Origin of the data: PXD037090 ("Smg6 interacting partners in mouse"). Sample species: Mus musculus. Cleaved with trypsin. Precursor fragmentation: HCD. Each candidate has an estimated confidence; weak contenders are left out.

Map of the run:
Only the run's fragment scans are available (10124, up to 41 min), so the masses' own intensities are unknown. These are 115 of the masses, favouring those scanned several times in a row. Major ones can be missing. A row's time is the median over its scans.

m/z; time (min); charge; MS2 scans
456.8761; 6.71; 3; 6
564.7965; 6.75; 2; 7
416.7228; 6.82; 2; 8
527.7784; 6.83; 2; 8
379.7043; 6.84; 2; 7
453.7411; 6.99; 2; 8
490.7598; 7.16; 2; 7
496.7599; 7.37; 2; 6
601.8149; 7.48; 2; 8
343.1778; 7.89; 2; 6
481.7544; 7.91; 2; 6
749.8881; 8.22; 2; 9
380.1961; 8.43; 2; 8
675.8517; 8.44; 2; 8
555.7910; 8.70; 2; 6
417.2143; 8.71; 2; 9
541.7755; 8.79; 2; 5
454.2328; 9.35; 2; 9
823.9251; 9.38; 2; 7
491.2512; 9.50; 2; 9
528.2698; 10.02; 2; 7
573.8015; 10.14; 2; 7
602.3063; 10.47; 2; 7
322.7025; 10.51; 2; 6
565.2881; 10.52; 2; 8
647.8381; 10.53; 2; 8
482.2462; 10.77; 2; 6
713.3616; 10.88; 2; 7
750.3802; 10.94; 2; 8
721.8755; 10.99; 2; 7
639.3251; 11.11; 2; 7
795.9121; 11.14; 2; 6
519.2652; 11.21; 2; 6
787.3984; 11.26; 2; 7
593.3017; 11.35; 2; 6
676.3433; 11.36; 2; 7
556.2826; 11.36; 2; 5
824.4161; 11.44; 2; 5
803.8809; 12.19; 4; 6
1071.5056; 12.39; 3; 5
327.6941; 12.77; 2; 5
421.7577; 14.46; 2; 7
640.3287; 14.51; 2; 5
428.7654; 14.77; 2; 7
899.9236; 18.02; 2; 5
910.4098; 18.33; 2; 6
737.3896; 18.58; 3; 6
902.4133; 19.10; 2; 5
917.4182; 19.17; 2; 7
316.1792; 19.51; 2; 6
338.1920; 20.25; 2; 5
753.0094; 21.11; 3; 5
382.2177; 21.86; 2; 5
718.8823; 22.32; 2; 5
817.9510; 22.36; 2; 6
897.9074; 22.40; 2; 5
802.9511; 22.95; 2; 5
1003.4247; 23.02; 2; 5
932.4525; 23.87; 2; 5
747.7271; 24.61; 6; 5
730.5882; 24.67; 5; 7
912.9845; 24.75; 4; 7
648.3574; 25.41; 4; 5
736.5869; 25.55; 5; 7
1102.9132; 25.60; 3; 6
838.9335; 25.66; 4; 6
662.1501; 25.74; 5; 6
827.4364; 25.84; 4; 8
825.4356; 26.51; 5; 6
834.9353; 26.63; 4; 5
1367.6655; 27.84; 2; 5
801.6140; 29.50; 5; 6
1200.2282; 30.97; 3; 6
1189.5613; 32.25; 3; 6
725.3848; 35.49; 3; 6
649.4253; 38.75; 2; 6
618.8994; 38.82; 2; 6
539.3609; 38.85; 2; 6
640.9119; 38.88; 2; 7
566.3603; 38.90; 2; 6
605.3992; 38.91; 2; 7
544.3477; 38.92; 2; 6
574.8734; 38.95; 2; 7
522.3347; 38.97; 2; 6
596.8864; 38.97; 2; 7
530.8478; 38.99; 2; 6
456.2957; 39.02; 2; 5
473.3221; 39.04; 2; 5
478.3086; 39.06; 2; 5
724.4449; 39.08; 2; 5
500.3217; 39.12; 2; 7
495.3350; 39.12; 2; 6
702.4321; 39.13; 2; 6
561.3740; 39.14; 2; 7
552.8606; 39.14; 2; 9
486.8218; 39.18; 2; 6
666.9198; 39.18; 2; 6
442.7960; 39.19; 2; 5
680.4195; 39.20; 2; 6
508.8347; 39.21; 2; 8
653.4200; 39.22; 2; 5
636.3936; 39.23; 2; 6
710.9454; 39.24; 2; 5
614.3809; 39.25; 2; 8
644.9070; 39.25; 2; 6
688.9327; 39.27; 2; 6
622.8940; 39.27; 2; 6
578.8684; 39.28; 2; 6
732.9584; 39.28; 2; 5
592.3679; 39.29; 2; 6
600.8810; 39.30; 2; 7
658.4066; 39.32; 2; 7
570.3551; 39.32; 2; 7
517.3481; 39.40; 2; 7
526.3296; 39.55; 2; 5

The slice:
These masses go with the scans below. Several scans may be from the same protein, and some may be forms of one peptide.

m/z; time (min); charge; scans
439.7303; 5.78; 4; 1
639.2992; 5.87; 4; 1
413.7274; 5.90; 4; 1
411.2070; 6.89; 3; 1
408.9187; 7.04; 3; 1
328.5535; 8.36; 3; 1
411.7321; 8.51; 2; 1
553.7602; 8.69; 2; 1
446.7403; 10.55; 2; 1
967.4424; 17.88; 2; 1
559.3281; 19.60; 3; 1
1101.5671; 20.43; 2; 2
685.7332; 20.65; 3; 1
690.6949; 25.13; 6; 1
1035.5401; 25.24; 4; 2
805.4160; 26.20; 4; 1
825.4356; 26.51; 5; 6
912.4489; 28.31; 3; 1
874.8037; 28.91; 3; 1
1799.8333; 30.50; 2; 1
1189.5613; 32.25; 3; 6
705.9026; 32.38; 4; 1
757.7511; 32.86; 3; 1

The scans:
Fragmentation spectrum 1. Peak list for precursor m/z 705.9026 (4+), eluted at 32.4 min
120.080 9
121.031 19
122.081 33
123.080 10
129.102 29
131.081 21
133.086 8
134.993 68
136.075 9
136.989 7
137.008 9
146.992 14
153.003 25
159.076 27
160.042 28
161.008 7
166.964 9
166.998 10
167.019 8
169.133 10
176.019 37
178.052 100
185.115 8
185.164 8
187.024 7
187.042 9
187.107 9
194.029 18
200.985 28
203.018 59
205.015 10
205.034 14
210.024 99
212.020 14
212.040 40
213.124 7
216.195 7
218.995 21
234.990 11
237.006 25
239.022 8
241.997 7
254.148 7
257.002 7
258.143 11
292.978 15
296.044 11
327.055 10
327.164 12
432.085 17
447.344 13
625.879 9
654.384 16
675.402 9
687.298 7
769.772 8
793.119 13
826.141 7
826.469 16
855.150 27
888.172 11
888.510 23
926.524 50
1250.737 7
Assignments:
926.524 → y(8)
1250.737 → y(11) +PVK
625.879 → y(11)^2
654.384 → y(12)^2 +G
793.119 → y(22)^3
855.150 → y(24)^3 +SV
888.172 → y(25)^3 +V
159.076 → b(2) +SA
258.143 → b(3) +V
327.164 → b(4)-18
131.081 → a(2)
888.510 → y(25)^3+i
Top hit: SAVSVASLRSELEALGPVKPILEELGR (0.90)
From: Testis-specific serine kinase substrate (Tsks, O54887)

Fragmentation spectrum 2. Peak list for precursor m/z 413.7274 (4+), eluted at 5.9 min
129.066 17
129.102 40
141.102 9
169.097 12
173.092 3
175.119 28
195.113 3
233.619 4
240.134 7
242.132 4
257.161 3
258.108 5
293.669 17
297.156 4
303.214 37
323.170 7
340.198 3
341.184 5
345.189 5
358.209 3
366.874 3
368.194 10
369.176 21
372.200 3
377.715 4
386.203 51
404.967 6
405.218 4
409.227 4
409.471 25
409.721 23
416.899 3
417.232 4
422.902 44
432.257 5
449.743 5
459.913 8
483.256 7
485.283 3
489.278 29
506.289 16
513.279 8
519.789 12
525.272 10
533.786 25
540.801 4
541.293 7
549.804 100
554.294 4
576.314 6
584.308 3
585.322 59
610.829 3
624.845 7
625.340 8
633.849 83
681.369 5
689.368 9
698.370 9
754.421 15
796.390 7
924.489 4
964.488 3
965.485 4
Assignments:
175.119 → y(1) +R
303.214 → y(2) +K
432.257 → y(3) +E
489.278 → y(4) +G
293.669 → y(5)^2 +P
754.421 → y(7) +PA
377.715 → y(7)^2
506.289 → y(9)^2 +TR
549.804 → y(10)^2 +S
366.874 → y(10)^3
585.322 → y(11)^2 +A
633.849 → y(12)^2 +P
422.902 → y(12)^3
698.370 → y(13)^2 +E
257.161 → b(3) +KGA
386.203 → b(4) +E
483.256 → b(5) +P
242.132 → b(5)^2
554.294 → b(6) +A
449.743 → b(9)^2 +STR
533.786 → b(11)^2 +PA
610.829 → b(13)^2 +PG
540.801 → y(10)-18^2
541.293 → y(10)-17^2
576.314 → y(11)-18^2
624.845 → y(12)-18^2
625.340 → y(12)-17^2
689.368 → y(13)-18^2
169.097 → b(2)-17
240.134 → b(3)-17
368.194 → b(4)-18
369.176 → b(4)-17
233.619 → b(5)-17^2
525.272 → b(11)-17^2
358.209 → a(4)
409.227 → prec-18^4
409.471 → prec-17^4
129.066 → internal GA
258.108 → internal GAE
323.170 → internal PAPG
345.189 → internal STR
513.279 → internal PASTR
409.721 → prec-17^4+i
Top hit: KGAEPASTRPAPGEKR (0.99)
From: Zinc finger and SCAN domain-containing protein 21 (Zscan21, Q07231)

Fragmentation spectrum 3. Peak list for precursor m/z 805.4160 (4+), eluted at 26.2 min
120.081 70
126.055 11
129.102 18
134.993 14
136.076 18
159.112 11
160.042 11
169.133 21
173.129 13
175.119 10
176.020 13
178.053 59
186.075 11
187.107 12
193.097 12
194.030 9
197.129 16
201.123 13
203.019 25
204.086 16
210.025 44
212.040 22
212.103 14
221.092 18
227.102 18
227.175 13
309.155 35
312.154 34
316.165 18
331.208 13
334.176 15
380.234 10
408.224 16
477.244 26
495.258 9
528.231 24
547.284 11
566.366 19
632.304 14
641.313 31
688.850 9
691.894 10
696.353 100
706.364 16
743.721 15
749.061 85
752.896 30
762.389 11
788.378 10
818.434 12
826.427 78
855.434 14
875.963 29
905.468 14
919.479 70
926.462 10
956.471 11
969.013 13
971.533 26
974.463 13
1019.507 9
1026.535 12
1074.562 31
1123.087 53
Assignments:
926.462 → y(9)
696.353 → y(13)^2
752.896 → y(14)^2 +I
826.427 → y(15)^2 +F
875.963 → y(16)^2 +V
919.479 → y(17)^2 +S
969.013 → y(18)^2 +V
1074.562 → y(20)^2 +PN
1123.087 → y(21)^2 +P
749.061 → y(21)^3
187.107 → b(2) +VS
334.176 → b(3) +F
129.102 → y(1)-18
316.165 → b(3)-18
956.471 → b(9)-18
159.112 → a(2)
169.133 → internal PV-28
197.129 → internal PV
212.103 → internal PN
309.155 → internal PPN
312.154 → internal PVD
408.224 → internal PPNV
495.258 → internal PPNVS
528.231 → internal PVDSE
641.313 → internal PVDSEL
120.081 → immonium F
Top hit: VSFPVDSELPPNVSVFIPPRDSFSGSGTRK (0.90)

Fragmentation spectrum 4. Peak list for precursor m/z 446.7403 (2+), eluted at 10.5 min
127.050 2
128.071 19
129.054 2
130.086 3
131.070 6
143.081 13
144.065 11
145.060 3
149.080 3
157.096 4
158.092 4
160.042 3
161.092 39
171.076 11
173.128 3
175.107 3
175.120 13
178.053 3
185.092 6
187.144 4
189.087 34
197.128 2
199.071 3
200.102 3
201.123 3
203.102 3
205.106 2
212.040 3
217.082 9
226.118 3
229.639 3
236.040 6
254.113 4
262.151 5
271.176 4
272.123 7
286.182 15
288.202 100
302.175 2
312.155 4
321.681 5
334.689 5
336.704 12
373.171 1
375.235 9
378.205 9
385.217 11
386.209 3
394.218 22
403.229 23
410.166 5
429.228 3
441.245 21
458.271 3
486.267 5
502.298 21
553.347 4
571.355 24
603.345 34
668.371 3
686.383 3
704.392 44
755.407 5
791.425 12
Assignments:
175.120 → y(1) +R
288.202 → y(2) +I
375.235 → y(3) +S
704.392 → y(6) +LSE
791.425 → y(7) +S
189.087 → b(2) +TS
302.175 → b(3) +L
158.092 → y(1)-17
271.176 → y(2)-17
486.267 → y(4)-18
686.383 → y(6)-18
171.076 → b(2)-18
161.092 → a(2)
173.128 → internal SL-28
199.071 → internal SE-18
201.123 → internal SL
217.082 → internal SE
Top hit: TSLSESIR (0.75)
From: Patched domain-containing protein 3 (Ptchd3, Q0EEE2), if the peptide is right

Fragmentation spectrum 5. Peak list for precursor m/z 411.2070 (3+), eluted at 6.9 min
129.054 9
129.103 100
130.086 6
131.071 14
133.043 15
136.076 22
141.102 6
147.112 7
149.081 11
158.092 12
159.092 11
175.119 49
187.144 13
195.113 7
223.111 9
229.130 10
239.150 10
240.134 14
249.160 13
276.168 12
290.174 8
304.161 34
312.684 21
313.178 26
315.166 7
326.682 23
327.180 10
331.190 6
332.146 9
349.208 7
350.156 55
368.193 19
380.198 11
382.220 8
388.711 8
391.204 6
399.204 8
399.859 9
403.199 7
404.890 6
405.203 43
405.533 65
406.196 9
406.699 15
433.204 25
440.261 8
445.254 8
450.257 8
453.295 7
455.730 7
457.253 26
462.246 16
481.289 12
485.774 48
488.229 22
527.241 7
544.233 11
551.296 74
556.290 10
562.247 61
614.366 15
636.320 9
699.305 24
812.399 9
Assignments:
175.119 → y(1) +R
304.161 → y(2) +E
433.204 → y(3) +E
562.247 → y(4) +E
699.305 → y(5) +H
350.156 → y(5)^2
406.699 → y(6)^2 +L
488.229 → y(7)^2 +Y
158.092 → y(1)-17
544.233 → y(4)-18
239.150 → b(2)-18
240.134 → b(2)-17
403.199 → b(3)-17
326.682 → b(5)-18^2
391.204 → b(6)-18^2
405.203 → prec-18^3
405.533 → prec-17^3
136.076 → immonium Y
Top hit: QKYLHEEER (0.99)
From: Sickle tail protein (Skt, A2AQ25)

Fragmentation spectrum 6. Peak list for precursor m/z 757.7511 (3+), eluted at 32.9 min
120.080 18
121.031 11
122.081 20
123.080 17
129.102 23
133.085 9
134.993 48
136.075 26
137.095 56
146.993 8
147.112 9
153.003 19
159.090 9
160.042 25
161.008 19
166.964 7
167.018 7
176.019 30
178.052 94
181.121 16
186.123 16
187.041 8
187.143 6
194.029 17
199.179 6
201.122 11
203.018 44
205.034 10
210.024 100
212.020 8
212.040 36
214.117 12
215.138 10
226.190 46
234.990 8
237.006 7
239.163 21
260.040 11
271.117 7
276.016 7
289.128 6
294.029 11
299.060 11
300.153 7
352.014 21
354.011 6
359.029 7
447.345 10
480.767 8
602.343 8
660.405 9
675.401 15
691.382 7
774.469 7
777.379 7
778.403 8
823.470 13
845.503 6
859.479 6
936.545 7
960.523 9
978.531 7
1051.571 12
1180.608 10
Assignments:
147.112 → y(1) +K
660.405 → y(6)
823.470 → y(7) +Y
936.545 → y(8) +L
1051.571 → y(9) +D
1180.608 → y(10) +E
214.117 → b(2) +NV
691.382 → b(6)
978.531 → b(9) +SVT
129.102 → y(1)-18
859.479 → b(8)-18
960.523 → b(9)-18
480.767 → b(9)-18^2
186.123 → a(2)
136.075 → immonium Y
Top hit: NVVHQLSVTLEDLYNGITKK (0.90)
From: DnaJ homolog subfamily A member 4 (Dnaja4, Q9JMC3)

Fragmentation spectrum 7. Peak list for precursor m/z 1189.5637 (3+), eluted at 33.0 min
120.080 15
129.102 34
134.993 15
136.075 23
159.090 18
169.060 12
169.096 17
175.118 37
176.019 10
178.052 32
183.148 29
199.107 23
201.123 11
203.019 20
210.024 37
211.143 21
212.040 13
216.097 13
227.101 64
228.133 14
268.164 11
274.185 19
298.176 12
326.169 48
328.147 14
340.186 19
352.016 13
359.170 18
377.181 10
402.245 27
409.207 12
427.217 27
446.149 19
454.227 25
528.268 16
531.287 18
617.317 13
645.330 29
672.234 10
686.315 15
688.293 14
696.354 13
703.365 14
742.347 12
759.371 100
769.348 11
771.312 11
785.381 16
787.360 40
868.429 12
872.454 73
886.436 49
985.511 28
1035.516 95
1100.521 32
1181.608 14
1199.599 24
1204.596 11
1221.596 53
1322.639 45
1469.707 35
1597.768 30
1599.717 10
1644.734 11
Assignments:
175.118 → y(1) +R
274.185 → y(2) +V
402.245 → y(3) +Q
531.287 → y(4) +E
645.330 → y(5) +N
759.371 → y(6) +N
872.454 → y(7) +I
1035.516 → y(8) +Y
1221.596 → y(9) +W
1322.639 → y(10) +T
1469.707 → y(11) +F
1597.768 → y(12) +Q
199.107 → b(2) +TP
328.147 → b(3) +E
427.217 → b(4) +V
528.268 → b(5) +T
688.293 → b(6) +C(cam)
787.360 → b(7) +V
886.436 → b(8) +V
1100.521 → b(10) +VD
1199.599 → b(11) +V
1644.734 → b(15)
742.347 → y(6)-17
409.207 → b(4)-18
769.348 → b(7)-18
201.123 → internal VT
216.097 → internal SQ
227.101 → internal PE
228.133 → internal VQ
326.169 → internal PEV
359.170 → internal C(cam)VV
377.181 → internal QFT
446.149 → internal SQDD
454.227 → internal PEVQ
686.315 → internal PEVTC(cam)V
120.080 → immonium F
136.075 → immonium Y
159.090 → immonium W
Top hit: TPEVTC(cam)VVVDVSQDDPEVQFTWYINNEQVR (0.99)

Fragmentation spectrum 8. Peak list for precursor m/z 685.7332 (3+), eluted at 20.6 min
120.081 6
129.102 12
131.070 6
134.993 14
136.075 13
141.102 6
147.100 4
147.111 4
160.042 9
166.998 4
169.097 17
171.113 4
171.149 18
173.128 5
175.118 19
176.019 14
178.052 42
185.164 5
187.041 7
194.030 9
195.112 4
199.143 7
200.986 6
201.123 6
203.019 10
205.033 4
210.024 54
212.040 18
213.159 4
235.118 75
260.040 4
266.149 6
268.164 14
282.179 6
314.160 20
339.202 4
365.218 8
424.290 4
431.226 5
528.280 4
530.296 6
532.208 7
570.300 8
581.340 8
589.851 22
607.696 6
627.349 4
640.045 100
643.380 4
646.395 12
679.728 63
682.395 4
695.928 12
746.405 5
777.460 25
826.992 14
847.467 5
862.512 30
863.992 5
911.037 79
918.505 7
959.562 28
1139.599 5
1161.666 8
Assignments:
175.118 → y(1) +R
589.851 → y(10)^2
646.395 → y(11)^2 +L
695.928 → y(12)^2 +V
777.460 → y(13)^2 +Y
826.992 → y(14)^2 +V
862.512 → y(15)^2 +A
911.037 → y(16)^2 +P
607.696 → y(16)^3
959.562 → y(17)^2 +P
640.045 → y(17)^3
235.118 → b(2) +HP
1161.666 → y(10)-17
581.340 → y(10)-17^2
314.160 → b(3)-18
679.728 → prec-18^3
141.102 → internal PA-28
169.097 → internal PA
171.113 → internal AV
185.164 → internal VL-28
195.112 → internal PP
213.159 → internal VL
266.149 → internal PPA
268.164 → internal PAV
365.218 → internal PPAV
431.226 → internal PAVY
528.280 → internal PPAVY
530.296 → internal PAVYV
627.349 → internal PPAVYV
643.380 → internal PAVYVL
136.075 → immonium Y
Top hit: HPPAVYVLPPAREQLVLR (0.99)

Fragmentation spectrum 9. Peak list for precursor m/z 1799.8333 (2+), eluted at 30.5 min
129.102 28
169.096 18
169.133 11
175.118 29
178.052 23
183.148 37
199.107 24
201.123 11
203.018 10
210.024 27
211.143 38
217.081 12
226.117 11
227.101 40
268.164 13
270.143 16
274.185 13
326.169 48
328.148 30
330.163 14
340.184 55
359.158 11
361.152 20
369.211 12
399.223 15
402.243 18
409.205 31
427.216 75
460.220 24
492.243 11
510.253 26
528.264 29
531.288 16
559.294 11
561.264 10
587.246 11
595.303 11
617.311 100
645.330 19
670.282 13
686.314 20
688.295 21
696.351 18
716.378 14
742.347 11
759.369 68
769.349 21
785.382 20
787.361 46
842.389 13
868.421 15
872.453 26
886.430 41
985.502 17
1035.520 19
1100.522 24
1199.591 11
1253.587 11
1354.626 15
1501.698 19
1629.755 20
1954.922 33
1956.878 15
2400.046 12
Compared with scan 7, the neutral mass is about 31.98 Da heavier. The peaks in common include that scan's y(1), y(2), y(3), y(4), y(5), y(6), y(7) and y(8). Moved by the same mass: scan 7's y(9) to 1253.587, y(10) to 1354.626, y(11) to 1501.698, y(12) to 1629.755.
Assignments:
175.118 → y(1) +R
274.185 → y(2) +V
402.243 → y(3) +Q
531.288 → y(4) +E
645.330 → y(5) +N
759.369 → y(6) +N
872.453 → y(7) +I
1035.520 → y(8) +Y
1253.587 → y(9) +W(diox)
1354.626 → y(10) +T
1501.698 → y(11) +F
1629.755 → y(12) +Q
1954.922 → y(15) +PEV
2400.046 → y(19)
199.107 → b(2) +TP
328.148 → b(3) +E
427.216 → b(4) +V
528.264 → b(5) +T
688.295 → b(6) +C(cam)
787.361 → b(7) +V
886.430 → b(8) +V
985.502 → b(9) +V
1100.522 → b(10) +D
1199.591 → b(11) +V
742.347 → y(6)-17
409.205 → b(4)-18
510.253 → b(5)-18
670.282 → b(6)-18
769.349 → b(7)-18
868.421 → b(8)-18
399.223 → a(4)
201.123 → internal VT
227.101 → internal PE
326.169 → internal PEV
330.163 → internal EVT
361.152 → internal VTC(cam)
460.220 → internal VTC(cam)V
587.246 → internal PEVTC(cam)
686.314 → internal PEVTC(cam)V
Top hit: TPEVTC(cam)VVVDVSQDDPEVQFTW(diox)YINNEQVR (0.90)

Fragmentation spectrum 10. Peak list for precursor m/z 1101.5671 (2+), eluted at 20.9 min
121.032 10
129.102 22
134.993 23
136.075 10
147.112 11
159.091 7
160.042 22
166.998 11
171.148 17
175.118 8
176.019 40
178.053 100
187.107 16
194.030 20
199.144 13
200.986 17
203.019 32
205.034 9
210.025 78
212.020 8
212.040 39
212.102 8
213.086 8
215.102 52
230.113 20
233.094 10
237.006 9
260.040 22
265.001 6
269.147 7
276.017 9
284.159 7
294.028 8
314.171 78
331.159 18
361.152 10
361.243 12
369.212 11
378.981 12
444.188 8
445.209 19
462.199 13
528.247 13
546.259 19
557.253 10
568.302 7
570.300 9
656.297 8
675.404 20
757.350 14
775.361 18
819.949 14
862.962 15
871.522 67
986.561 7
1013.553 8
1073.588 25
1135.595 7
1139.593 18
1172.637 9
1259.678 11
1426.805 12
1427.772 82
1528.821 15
Assignments:
147.112 → y(1) +K
361.243 → y(3) +TI
675.404 → y(7)
871.522 → y(9) +PV
986.561 → y(10) +D
1073.588 → y(11) +S
1172.637 → y(12) +V
1259.678 → y(13) +S
1427.772 → y(15) +PA
1528.821 → y(16) +T
215.102 → b(2) +DV
314.171 → b(3) +V
445.209 → b(4) +M
546.259 → b(5) +T
775.361 → b(7) +QT
129.102 → y(1)-18
528.247 → b(5)-18
656.297 → b(6)-18
757.350 → b(7)-18
187.107 → a(2)
171.148 → internal VV-28
199.144 → internal VV
212.102 → internal TQ-18
213.086 → internal DP
230.113 → internal TQ
233.094 → internal MT
331.159 → internal TQT
361.152 → internal MTQ
462.199 → internal MTQT
557.253 → internal PASVSD
Top hit: DVVMTQTPASVSDPVGGTVTIK (0.75)

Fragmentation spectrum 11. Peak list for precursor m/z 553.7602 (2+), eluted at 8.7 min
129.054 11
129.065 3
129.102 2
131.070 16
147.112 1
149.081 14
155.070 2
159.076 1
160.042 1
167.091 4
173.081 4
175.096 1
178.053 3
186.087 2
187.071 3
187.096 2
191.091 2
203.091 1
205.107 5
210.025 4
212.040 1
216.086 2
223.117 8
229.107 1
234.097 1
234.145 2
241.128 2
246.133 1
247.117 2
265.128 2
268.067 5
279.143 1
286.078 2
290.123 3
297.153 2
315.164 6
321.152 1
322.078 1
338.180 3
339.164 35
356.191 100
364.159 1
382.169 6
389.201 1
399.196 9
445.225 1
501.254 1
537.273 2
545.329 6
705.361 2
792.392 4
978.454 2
Assignments:
147.112 → y(1) +K
234.145 → y(2) +S
545.329 → y(5) +PTL
705.361 → y(6) +C(cam)
792.392 → y(7) +S
978.454 → y(9) +GE
129.065 → b(2) +GA
186.087 → b(3) +G
129.102 → y(1)-18
Top hit: GAGESC(cam)PTLSK (0.90)
From: Transmembrane protein 247 (Tmem247, Q497K7)

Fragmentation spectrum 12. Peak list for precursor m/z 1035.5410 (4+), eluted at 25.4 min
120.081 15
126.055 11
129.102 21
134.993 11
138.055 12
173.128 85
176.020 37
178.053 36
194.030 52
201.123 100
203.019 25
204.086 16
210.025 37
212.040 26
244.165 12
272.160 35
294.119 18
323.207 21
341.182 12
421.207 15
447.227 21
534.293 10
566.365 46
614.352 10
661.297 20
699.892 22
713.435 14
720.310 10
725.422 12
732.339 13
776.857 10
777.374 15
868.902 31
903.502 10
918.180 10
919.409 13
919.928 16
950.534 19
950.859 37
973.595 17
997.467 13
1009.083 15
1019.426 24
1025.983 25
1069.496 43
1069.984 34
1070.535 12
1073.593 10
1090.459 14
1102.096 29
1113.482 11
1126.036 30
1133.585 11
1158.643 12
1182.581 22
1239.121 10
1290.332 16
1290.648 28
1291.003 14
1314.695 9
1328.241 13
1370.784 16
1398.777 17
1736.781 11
Assignments:
1398.777 → y(12)
699.892 → y(12)^2
903.502 → y(15)^2 +FIF
1073.593 → y(19)^2
1102.096 → y(20)^2 +G
1158.643 → y(21)^2 +L
1328.241 → y(24)^2 +PEL
918.180 → y(25)^3 +P
950.534 → y(26)^3 +P
201.123 → b(2) +TV
272.160 → b(3) +A
173.128 → a(2)
244.165 → a(3)
323.207 → internal PPK
341.182 → internal PKD
421.207 → internal PPPE
534.293 → internal PPPEL
661.297 → internal PSTC(cam)SK
120.081 → immonium F
Top hit: TVAPSTC(cam)SKPTC(cam)PPPELLGGPSVFIFPPKPKDTLM(ox)ISR (0.90)

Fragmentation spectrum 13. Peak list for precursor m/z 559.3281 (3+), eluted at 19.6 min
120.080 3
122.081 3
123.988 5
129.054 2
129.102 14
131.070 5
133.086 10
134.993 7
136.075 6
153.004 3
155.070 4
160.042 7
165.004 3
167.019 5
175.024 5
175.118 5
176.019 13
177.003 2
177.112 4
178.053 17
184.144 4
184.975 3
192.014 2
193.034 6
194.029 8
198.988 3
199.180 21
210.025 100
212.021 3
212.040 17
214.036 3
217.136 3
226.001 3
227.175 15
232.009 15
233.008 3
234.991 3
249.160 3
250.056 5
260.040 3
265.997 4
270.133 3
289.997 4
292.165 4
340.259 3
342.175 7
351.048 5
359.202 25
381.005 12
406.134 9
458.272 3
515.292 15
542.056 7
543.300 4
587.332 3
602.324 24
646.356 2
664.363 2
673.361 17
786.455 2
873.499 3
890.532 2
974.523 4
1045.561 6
Assignments:
175.118 → y(1) +R
359.202 → y(3) +PS
458.272 → y(4) +V
515.292 → y(5) +G
602.324 → y(6) +S
673.361 → y(7) +A
974.523 → y(10) +STL
1045.561 → y(11) +A
587.332 → y(12)^2 +K
227.175 → b(2) +LL
340.259 → b(3) +I
890.532 → b(8)
342.175 → y(3)-17
873.499 → b(8)-17
199.180 → a(2)
136.075 → immonium Y
Top hit: LLIYKASTLASGVPSR (0.99)

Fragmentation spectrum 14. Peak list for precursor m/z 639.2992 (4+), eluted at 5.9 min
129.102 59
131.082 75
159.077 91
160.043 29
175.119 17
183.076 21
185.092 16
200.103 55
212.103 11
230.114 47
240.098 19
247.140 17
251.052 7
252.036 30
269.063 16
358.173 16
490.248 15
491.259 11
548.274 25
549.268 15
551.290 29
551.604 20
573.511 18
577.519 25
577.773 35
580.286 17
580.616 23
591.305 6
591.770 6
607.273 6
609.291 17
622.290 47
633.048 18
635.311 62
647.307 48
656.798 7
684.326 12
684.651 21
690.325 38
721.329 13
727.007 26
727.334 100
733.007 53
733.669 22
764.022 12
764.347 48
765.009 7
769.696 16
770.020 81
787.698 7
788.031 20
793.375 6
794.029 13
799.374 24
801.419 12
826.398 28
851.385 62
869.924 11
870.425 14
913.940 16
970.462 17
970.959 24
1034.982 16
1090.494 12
Assignments:
175.119 → y(1) +R
491.259 → y(5)
548.274 → y(6) +G
635.311 → y(7) +S
764.347 → y(8) +E
851.385 → y(9) +S
490.248 → y(10)^2 +K
826.398 → y(17)^2
869.924 → y(18)^2 +S
580.286 → y(18)^3
609.291 → y(19)^3 +S
970.462 → y(20)^2 +N
647.307 → y(20)^3
1034.982 → y(21)^2 +E
690.325 → y(21)^3
733.007 → y(22)^3 +Q
799.374 → y(24)^3 +AQ
159.077 → b(2) +SA
230.114 → b(3) +A
358.173 → b(4) +Q
622.290 → b(12)^2
794.029 → b(25)^3
1090.494 → y(22)-17^2
212.103 → b(3)-18
131.082 → a(2)
185.092 → internal SP
200.103 → internal AQ
580.616 → y(18)^3+i
870.425 → y(18)^2+i
970.959 → y(20)^2+i
Top hit: SAAQQENSSPSRGSSTKSESGGTSAR (0.99)
From: CDKN2A-interacting protein (Cdkn2aip, Q8BI72)

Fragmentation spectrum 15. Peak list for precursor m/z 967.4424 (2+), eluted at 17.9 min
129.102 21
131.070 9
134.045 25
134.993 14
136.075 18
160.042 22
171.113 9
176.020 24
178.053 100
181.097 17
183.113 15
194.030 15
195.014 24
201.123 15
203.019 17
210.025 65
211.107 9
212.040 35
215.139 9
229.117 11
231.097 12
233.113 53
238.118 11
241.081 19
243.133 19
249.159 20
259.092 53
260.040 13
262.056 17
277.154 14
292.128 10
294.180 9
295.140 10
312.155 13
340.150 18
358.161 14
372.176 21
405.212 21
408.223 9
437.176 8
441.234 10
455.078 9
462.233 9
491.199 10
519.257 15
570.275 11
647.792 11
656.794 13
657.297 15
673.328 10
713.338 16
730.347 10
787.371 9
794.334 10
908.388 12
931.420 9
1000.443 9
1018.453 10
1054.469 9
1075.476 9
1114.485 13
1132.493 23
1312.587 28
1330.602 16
Assignments:
134.045 → y(1) +D
233.113 → y(2) +V
491.199 → y(4) +EE
277.154 → b(2) +LY
405.212 → b(3) +Q
462.233 → b(4) +G
519.257 → b(5) +G
673.328 → b(7) +PG
730.347 → b(8) +G
787.371 → b(9) +G
931.420 → b(11) +GS
1018.453 → b(12) +S
1075.476 → b(13) +G
1132.493 → b(14) +G
1330.602 → b(16) +PT
1000.443 → b(12)-18
1114.485 → b(14)-18
1312.587 → b(16)-18
249.159 → a(2)
340.150 → internal EEV-18
358.161 → internal EEV
372.176 → internal IEE
441.234 → internal PTIE
570.275 → internal PTIEE
136.075 → immonium Y
Top hit: LYQGGPGGGGSSGGPTIEEVD (0.99)
From: Heat shock-related 70 kDa protein 2 (Hspa2, P17156)

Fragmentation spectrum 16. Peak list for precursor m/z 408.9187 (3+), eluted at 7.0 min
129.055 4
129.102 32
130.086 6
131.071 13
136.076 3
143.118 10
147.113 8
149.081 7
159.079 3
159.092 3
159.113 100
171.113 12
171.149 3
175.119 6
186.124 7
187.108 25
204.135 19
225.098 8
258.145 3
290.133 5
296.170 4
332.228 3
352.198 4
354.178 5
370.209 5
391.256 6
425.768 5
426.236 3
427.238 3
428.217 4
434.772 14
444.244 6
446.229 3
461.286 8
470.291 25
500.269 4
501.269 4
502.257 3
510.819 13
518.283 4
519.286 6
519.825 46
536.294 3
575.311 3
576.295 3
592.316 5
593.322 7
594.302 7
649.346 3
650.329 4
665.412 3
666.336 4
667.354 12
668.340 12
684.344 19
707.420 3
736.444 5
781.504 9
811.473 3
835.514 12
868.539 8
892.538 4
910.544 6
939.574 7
Assignments:
147.113 → y(1) +K
204.135 → y(2) +G
332.228 → y(3) +K
781.504 → y(7)
391.256 → y(7)^2
868.539 → y(8) +S
434.772 → y(8)^2
939.574 → y(9) +A
470.291 → y(9)^2
519.825 → y(10)^2 +V
187.108 → b(2) +SV
444.244 → b(5) +VAS
129.102 → y(1)-18
130.086 → y(1)-17
186.124 → y(2)-18
425.768 → y(8)-18^2
461.286 → y(9)-18^2
510.819 → y(10)-18^2
426.236 → b(5)-18
159.113 → a(2)
143.118 → internal VA-28
171.113 → internal VA
258.145 → internal VAS
Top hit: SVVASPRPVKGK (0.99)
From: Testicular spindle-associated protein SHCBP1L (Shcbp1l, Q3TTP0)

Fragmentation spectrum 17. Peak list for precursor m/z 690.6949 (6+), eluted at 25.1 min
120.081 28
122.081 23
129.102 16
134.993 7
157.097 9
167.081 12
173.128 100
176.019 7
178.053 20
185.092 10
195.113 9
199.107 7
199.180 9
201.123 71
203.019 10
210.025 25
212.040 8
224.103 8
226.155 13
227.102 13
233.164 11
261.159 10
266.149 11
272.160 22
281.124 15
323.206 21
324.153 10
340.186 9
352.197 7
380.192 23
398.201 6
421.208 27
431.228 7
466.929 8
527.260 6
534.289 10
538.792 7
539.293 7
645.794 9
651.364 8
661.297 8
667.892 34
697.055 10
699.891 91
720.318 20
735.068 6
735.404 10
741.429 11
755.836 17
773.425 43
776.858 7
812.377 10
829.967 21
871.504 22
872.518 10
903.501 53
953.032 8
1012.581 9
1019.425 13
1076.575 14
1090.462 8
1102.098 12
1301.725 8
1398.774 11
The same neutral mass as scan 12, at another charge and at about the same time. The peaks in common include that scan's b(2), b(3), y(12), y(12)^2, y(15)^2 and y(20)^2.
Assignments:
1076.575 → y(9)
538.792 → y(9)^2
1301.725 → y(11) +PK
651.364 → y(11)^2
1398.774 → y(12) +P
699.891 → y(12)^2
466.929 → y(12)^3
773.425 → y(13)^2 +F
829.967 → y(14)^2 +I
903.501 → y(15)^2 +F
953.032 → y(16)^2 +V
697.055 → y(18)^3 +PS
1102.098 → y(20)^2 +GG
735.068 → y(20)^3
201.123 → b(2) +TV
272.160 → b(3) +A
645.794 → b(12)^2
1012.581 → y(9)-64
667.892 → y(12)-64^2
741.429 → y(13)-64^2
871.504 → y(15)-64^2
173.128 → a(2)
157.097 → internal PS-28
167.081 → internal PS-18
185.092 → internal PS
195.113 → internal PP
199.107 → internal PT
226.155 → internal KP
227.102 → internal PE
233.164 → internal FI-28
261.159 → internal FI
323.206 → internal PPK
324.153 → internal PPE
340.186 → internal PEL
421.208 → internal PPPE
431.228 → internal PSVF
534.289 → internal PPPEL
661.297 → internal PSTC(cam)SK
120.081 → immonium F
539.293 → y(9)^2+i
735.404 → y(20)^3+i
Top hit: TVAPSTC(cam)SKPTC(cam)PPPELLGGPSVFIFPPKPKDTLM(ox)ISR (0.90)

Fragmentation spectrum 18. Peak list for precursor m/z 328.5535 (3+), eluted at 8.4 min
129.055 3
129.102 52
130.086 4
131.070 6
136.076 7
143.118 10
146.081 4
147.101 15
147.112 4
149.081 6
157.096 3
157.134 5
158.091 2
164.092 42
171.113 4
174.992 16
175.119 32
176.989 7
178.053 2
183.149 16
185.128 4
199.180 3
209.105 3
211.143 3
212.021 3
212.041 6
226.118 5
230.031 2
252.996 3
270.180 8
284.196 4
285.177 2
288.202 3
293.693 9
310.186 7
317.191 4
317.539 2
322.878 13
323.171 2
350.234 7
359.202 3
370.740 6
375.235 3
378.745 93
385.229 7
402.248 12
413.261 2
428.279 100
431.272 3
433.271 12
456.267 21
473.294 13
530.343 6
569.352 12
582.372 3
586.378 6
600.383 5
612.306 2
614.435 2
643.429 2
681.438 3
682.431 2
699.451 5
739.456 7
Assignments:
175.119 → y(1) +R
473.294 → y(4) +AAR
586.378 → y(5) +I
293.693 → y(5)^2
350.234 → y(6)^2 +L
378.745 → y(7)^2 +G
428.279 → y(8)^2 +V
158.091 → y(1)-17
385.229 → y(3)-17
456.267 → y(4)-17
569.352 → y(5)-17
285.177 → y(5)-17^2
682.431 → y(6)-17
739.456 → y(7)-17
211.143 → b(2)-17
322.878 → prec-17^3
129.102 → internal VG-28
143.118 → internal GL-28
157.096 → internal VG
157.134 → internal IA-28
171.113 → internal GL
185.128 → internal IA
270.180 → internal VGL
284.196 → internal GLI
Top hit: KVGLIAARR (0.99)
From: Large ribosomal subunit protein uL2 (Rpl8, P62918)

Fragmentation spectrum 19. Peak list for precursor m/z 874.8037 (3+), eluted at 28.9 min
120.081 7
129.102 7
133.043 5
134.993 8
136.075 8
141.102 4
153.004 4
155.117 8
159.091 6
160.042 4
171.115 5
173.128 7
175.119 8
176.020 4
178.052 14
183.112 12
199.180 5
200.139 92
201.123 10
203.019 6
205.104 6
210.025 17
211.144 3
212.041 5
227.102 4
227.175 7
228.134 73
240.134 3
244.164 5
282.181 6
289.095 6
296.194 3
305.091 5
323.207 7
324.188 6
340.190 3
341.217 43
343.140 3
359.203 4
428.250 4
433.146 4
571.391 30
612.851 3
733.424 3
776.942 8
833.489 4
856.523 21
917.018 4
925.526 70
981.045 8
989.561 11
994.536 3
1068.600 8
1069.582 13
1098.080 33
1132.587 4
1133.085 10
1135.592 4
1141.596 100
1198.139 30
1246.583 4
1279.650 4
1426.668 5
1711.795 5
Assignments:
175.119 → y(1) +R
571.391 → y(5)
856.523 → y(8) +LGD
1068.600 → y(10) +PD
612.851 → y(11)^2 +R
733.424 → y(13)^2 +LQ
776.942 → y(14)^2 +S
833.489 → y(15)^2 +L
925.526 → y(17)^2 +PS
989.561 → y(18)^2 +Q
1098.080 → y(20)^2 +GC(cam)
1141.596 → y(21)^2 +S
1198.139 → y(22)^2 +I
228.134 → b(2) +NL
341.217 → b(3) +I
428.250 → b(4) +S
917.018 → y(17)-17^2
981.045 → y(18)-17^2
1132.587 → y(21)-18^2
1133.085 → y(21)-17^2
323.207 → b(3)-18
324.188 → b(3)-17
200.139 → a(2)
173.128 → internal IS-28
183.112 → internal IS-18
199.180 → internal LI-28
201.123 → internal IS
227.175 → internal LI
289.095 → internal C(cam)Q
305.091 → internal SGC(cam)
433.146 → internal SGC(cam)Q
133.043 → immonium C(cam)
Top hit: NLISGC(cam)QPSLSLQRPDLGDLLLGR (0.99)

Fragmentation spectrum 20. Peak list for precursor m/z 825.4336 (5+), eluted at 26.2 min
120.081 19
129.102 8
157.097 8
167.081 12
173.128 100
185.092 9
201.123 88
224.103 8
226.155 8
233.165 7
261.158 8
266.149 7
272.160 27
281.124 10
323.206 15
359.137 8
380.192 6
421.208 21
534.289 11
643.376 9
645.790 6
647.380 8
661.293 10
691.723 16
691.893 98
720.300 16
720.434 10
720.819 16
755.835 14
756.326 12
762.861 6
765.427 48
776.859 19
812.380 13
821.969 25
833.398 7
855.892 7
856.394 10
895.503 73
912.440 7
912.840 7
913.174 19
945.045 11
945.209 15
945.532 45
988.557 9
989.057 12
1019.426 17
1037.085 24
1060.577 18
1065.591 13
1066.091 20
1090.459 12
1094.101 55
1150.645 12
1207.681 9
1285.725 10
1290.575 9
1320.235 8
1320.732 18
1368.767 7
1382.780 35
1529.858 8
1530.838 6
Relative to scan 17, this peptide measures about 15.99 Da lighter. Shared peaks include that scan's b(2), b(3) and b(12)^2. Shifted by that mass, divided by the ion's charge: that scan's y(9) to 1060.577, y(11) to 1285.725, y(11)^2 to 643.376, y(12) to 1382.780, y(12)^2 to 691.893.
Assignments:
1060.577 → y(9)
1285.725 → y(11) +PK
643.376 → y(11)^2
1382.780 → y(12) +P
691.893 → y(12)^2
1529.858 → y(13) +F
765.427 → y(13)^2
821.969 → y(14)^2 +I
895.503 → y(15)^2 +F
945.045 → y(16)^2 +V
988.557 → y(17)^2 +S
1037.085 → y(18)^2 +P
691.723 → y(18)^3
1065.591 → y(19)^2 +G
1094.101 → y(20)^2 +G
1150.645 → y(21)^2 +L
1320.235 → y(24)^2 +PEL
1368.767 → y(25)^2 +P
912.840 → y(25)^3
201.123 → b(2) +TV
272.160 → b(3) +A
1290.575 → b(12)
645.790 → b(12)^2
855.892 → b(16)^2
912.440 → b(17)^2 +L
173.128 → a(2)
157.097 → internal PS-28
167.081 → internal PS-18
185.092 → internal PS
226.155 → internal KP
233.165 → internal FI-28
261.158 → internal FI
323.206 → internal PPK
359.137 → internal PTC(cam)
421.208 → internal PPPE
534.289 → internal PPPEL
647.380 → internal PPPELL
661.293 → internal PSTC(cam)SK
120.081 → immonium F
856.394 → b(16)^2+i
913.174 → y(25)^3+i
989.057 → y(17)^2+i
1066.091 → y(19)^2+i
1320.732 → y(24)^2+i
Top hit: TVAPSTC(cam)SKPTC(cam)PPPELLGGPSVFIFPPKPKDTLMISR (0.90)

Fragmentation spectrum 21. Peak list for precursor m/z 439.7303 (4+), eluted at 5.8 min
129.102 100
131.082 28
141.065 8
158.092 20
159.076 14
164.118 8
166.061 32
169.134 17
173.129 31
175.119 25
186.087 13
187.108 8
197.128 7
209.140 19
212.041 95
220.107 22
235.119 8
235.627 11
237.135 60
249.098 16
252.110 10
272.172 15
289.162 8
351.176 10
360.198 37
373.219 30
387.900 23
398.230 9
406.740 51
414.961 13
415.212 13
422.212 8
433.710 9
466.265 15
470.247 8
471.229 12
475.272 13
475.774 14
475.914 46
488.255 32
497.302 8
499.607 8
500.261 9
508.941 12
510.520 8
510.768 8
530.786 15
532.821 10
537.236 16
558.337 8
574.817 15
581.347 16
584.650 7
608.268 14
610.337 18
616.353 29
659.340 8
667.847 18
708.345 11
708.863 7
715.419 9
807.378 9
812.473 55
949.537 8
Assignments:
175.119 → y(1) +R
289.162 → y(2) +N
360.198 → y(3) +A
488.255 → y(4) +Q
616.353 → y(5) +K
715.419 → y(6) +V
812.473 → y(7) +P
406.740 → y(7)^2
949.537 → y(8) +H
475.272 → y(8)^2
574.817 → y(10)^2 +AQ
610.337 → y(11)^2 +A
667.847 → y(12)^2 +D
414.961 → y(15)^4 +HNA
237.135 → b(2) +VH
351.176 → b(3) +N
422.212 → b(4) +A
537.236 → b(5) +D
608.268 → b(6) +A
807.378 → b(8) +AQ
158.092 → y(1)-17
470.247 → y(4)-18
471.229 → y(4)-17
398.230 → y(7)-17^2
530.786 → y(9)-17^2
659.340 → y(12)-17^2
209.140 → a(2)
169.134 → internal PV-28
186.087 → internal NA
197.128 → internal PV
235.119 → internal HP
252.110 → internal HN
415.212 → y(15)^4+i
475.774 → y(8)^2+i
Top hit: VHNADAAQHPVKQANR (0.99)
From: E3 ubiquitin-protein ligase RAD18 (Rad18, Q9QXK2)

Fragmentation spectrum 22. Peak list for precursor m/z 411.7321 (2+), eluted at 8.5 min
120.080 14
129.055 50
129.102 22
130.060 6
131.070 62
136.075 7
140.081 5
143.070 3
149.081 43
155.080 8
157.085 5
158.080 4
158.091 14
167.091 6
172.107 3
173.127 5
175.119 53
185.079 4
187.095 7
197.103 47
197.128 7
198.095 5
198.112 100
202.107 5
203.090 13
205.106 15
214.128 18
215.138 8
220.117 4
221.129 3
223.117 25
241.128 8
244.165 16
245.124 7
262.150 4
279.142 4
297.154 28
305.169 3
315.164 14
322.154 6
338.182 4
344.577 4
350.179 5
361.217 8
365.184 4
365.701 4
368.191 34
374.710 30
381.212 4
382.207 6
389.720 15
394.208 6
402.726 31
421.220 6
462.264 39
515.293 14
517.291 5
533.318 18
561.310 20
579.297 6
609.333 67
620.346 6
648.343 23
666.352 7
Assignments:
175.119 → y(1) +R
262.150 → y(2) +S
361.217 → y(3) +V
462.264 → y(4) +T
609.333 → y(5) +F
305.169 → y(5)^2
214.128 → b(2) +GR
561.310 → b(5) +FTV
648.343 → b(6) +S
158.091 → y(1)-17
245.124 → y(2)-17
374.710 → y(6)-17^2
197.103 → b(2)-17
533.318 → a(5)
620.346 → a(6)
402.726 → prec-18^2
120.080 → immonium F
Top hit: GRFTVSR (0.95)
From: IgA heavy chain variable region (K7U6B4)

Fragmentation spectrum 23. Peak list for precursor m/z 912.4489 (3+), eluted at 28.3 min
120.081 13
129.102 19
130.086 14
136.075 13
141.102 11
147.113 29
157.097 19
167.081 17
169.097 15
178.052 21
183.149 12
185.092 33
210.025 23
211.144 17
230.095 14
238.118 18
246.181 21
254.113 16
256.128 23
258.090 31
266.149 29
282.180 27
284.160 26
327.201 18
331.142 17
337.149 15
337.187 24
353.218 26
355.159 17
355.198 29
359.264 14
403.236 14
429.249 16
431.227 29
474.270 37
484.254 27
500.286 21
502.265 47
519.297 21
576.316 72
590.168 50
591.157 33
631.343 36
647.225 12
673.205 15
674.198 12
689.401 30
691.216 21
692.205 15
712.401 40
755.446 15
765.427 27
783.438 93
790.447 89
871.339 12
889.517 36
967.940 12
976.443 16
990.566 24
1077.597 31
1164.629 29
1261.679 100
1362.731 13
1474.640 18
Assignments: -
Top hit: unknown
Seems to contain ions of: APSVFPLAPC(cam)C(cam)GDTPSSTVTLGC(cam)LVK (3+, m/z 912.11): y(1) 147.113, b(2) 169.097, y(2) 246.181, b(3) 256.128, b(4) 355.198, y(3) 359.264, b(5) 502.265, y(4) 519.297, y(5) 576.316, y(6) 689.401, b(7) 712.401, b(8) 783.438, y(7) 790.447, y(8) 889.517, y(9) 990.566, y(10) 1077.597, y(11) 1164.629, y(12) 1261.679, y(13) 1362.731

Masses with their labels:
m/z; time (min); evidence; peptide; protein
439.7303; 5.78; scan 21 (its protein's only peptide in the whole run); VHNADAAQHPVKQANR; Rad18 (rests on one peptide)
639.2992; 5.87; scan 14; SAAQQENSSPSRGSSTKSESGGTSAR; Cdkn2aip
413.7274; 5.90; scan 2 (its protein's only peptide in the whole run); KGAEPASTRPAPGEKR; Zscan21 (rests on one peptide)
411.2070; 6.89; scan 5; QKYLHEEER; Skt
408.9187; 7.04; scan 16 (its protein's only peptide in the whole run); SVVASPRPVKGK; Shcbp1l (rests on one peptide)
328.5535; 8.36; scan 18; KVGLIAARR; Rpl8
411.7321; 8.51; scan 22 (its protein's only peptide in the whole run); GRFTVSR; IgA heavy chain variable region (K7U6B4) (rests on one peptide)
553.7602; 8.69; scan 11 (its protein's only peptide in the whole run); GAGESC(cam)PTLSK; Tmem247 (rests on one peptide)
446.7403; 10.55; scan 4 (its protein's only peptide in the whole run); TSLSESIR (uncertain); Ptchd3, if the peptide is right (rests on one peptide)
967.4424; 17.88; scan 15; LYQGGPGGGGSSGGPTIEEVD; Hspa2
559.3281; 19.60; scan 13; LLIYKASTLASGVPSR; -
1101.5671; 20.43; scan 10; DVVMTQTPASVSDPVGGTVTIK (uncertain); -
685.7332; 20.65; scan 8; HPPAVYVLPPAREQLVLR; -
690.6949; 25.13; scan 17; TVAPSTC(cam)SKPTC(cam)PPPELLGGPSVFIFPPKPKDTLM(ox)ISR; -
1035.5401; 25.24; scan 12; TVAPSTC(cam)SKPTC(cam)PPPELLGGPSVFIFPPKPKDTLM(ox)ISR; -
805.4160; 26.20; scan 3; VSFPVDSELPPNVSVFIPPRDSFSGSGTRK; -
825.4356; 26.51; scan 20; TVAPSTC(cam)SKPTC(cam)PPPELLGGPSVFIFPPKPKDTLMISR; -
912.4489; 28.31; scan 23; unlabelled; -
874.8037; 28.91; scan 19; NLISGC(cam)QPSLSLQRPDLGDLLLGR; -
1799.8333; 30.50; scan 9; TPEVTC(cam)VVVDVSQDDPEVQFTW(diox)YINNEQVR; -
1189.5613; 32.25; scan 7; TPEVTC(cam)VVVDVSQDDPEVQFTWYINNEQVR; -
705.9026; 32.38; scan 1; SAVSVASLRSELEALGPVKPILEELGR; Tsks
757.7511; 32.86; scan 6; NVVHQLSVTLEDLYNGITKK; Dnaja4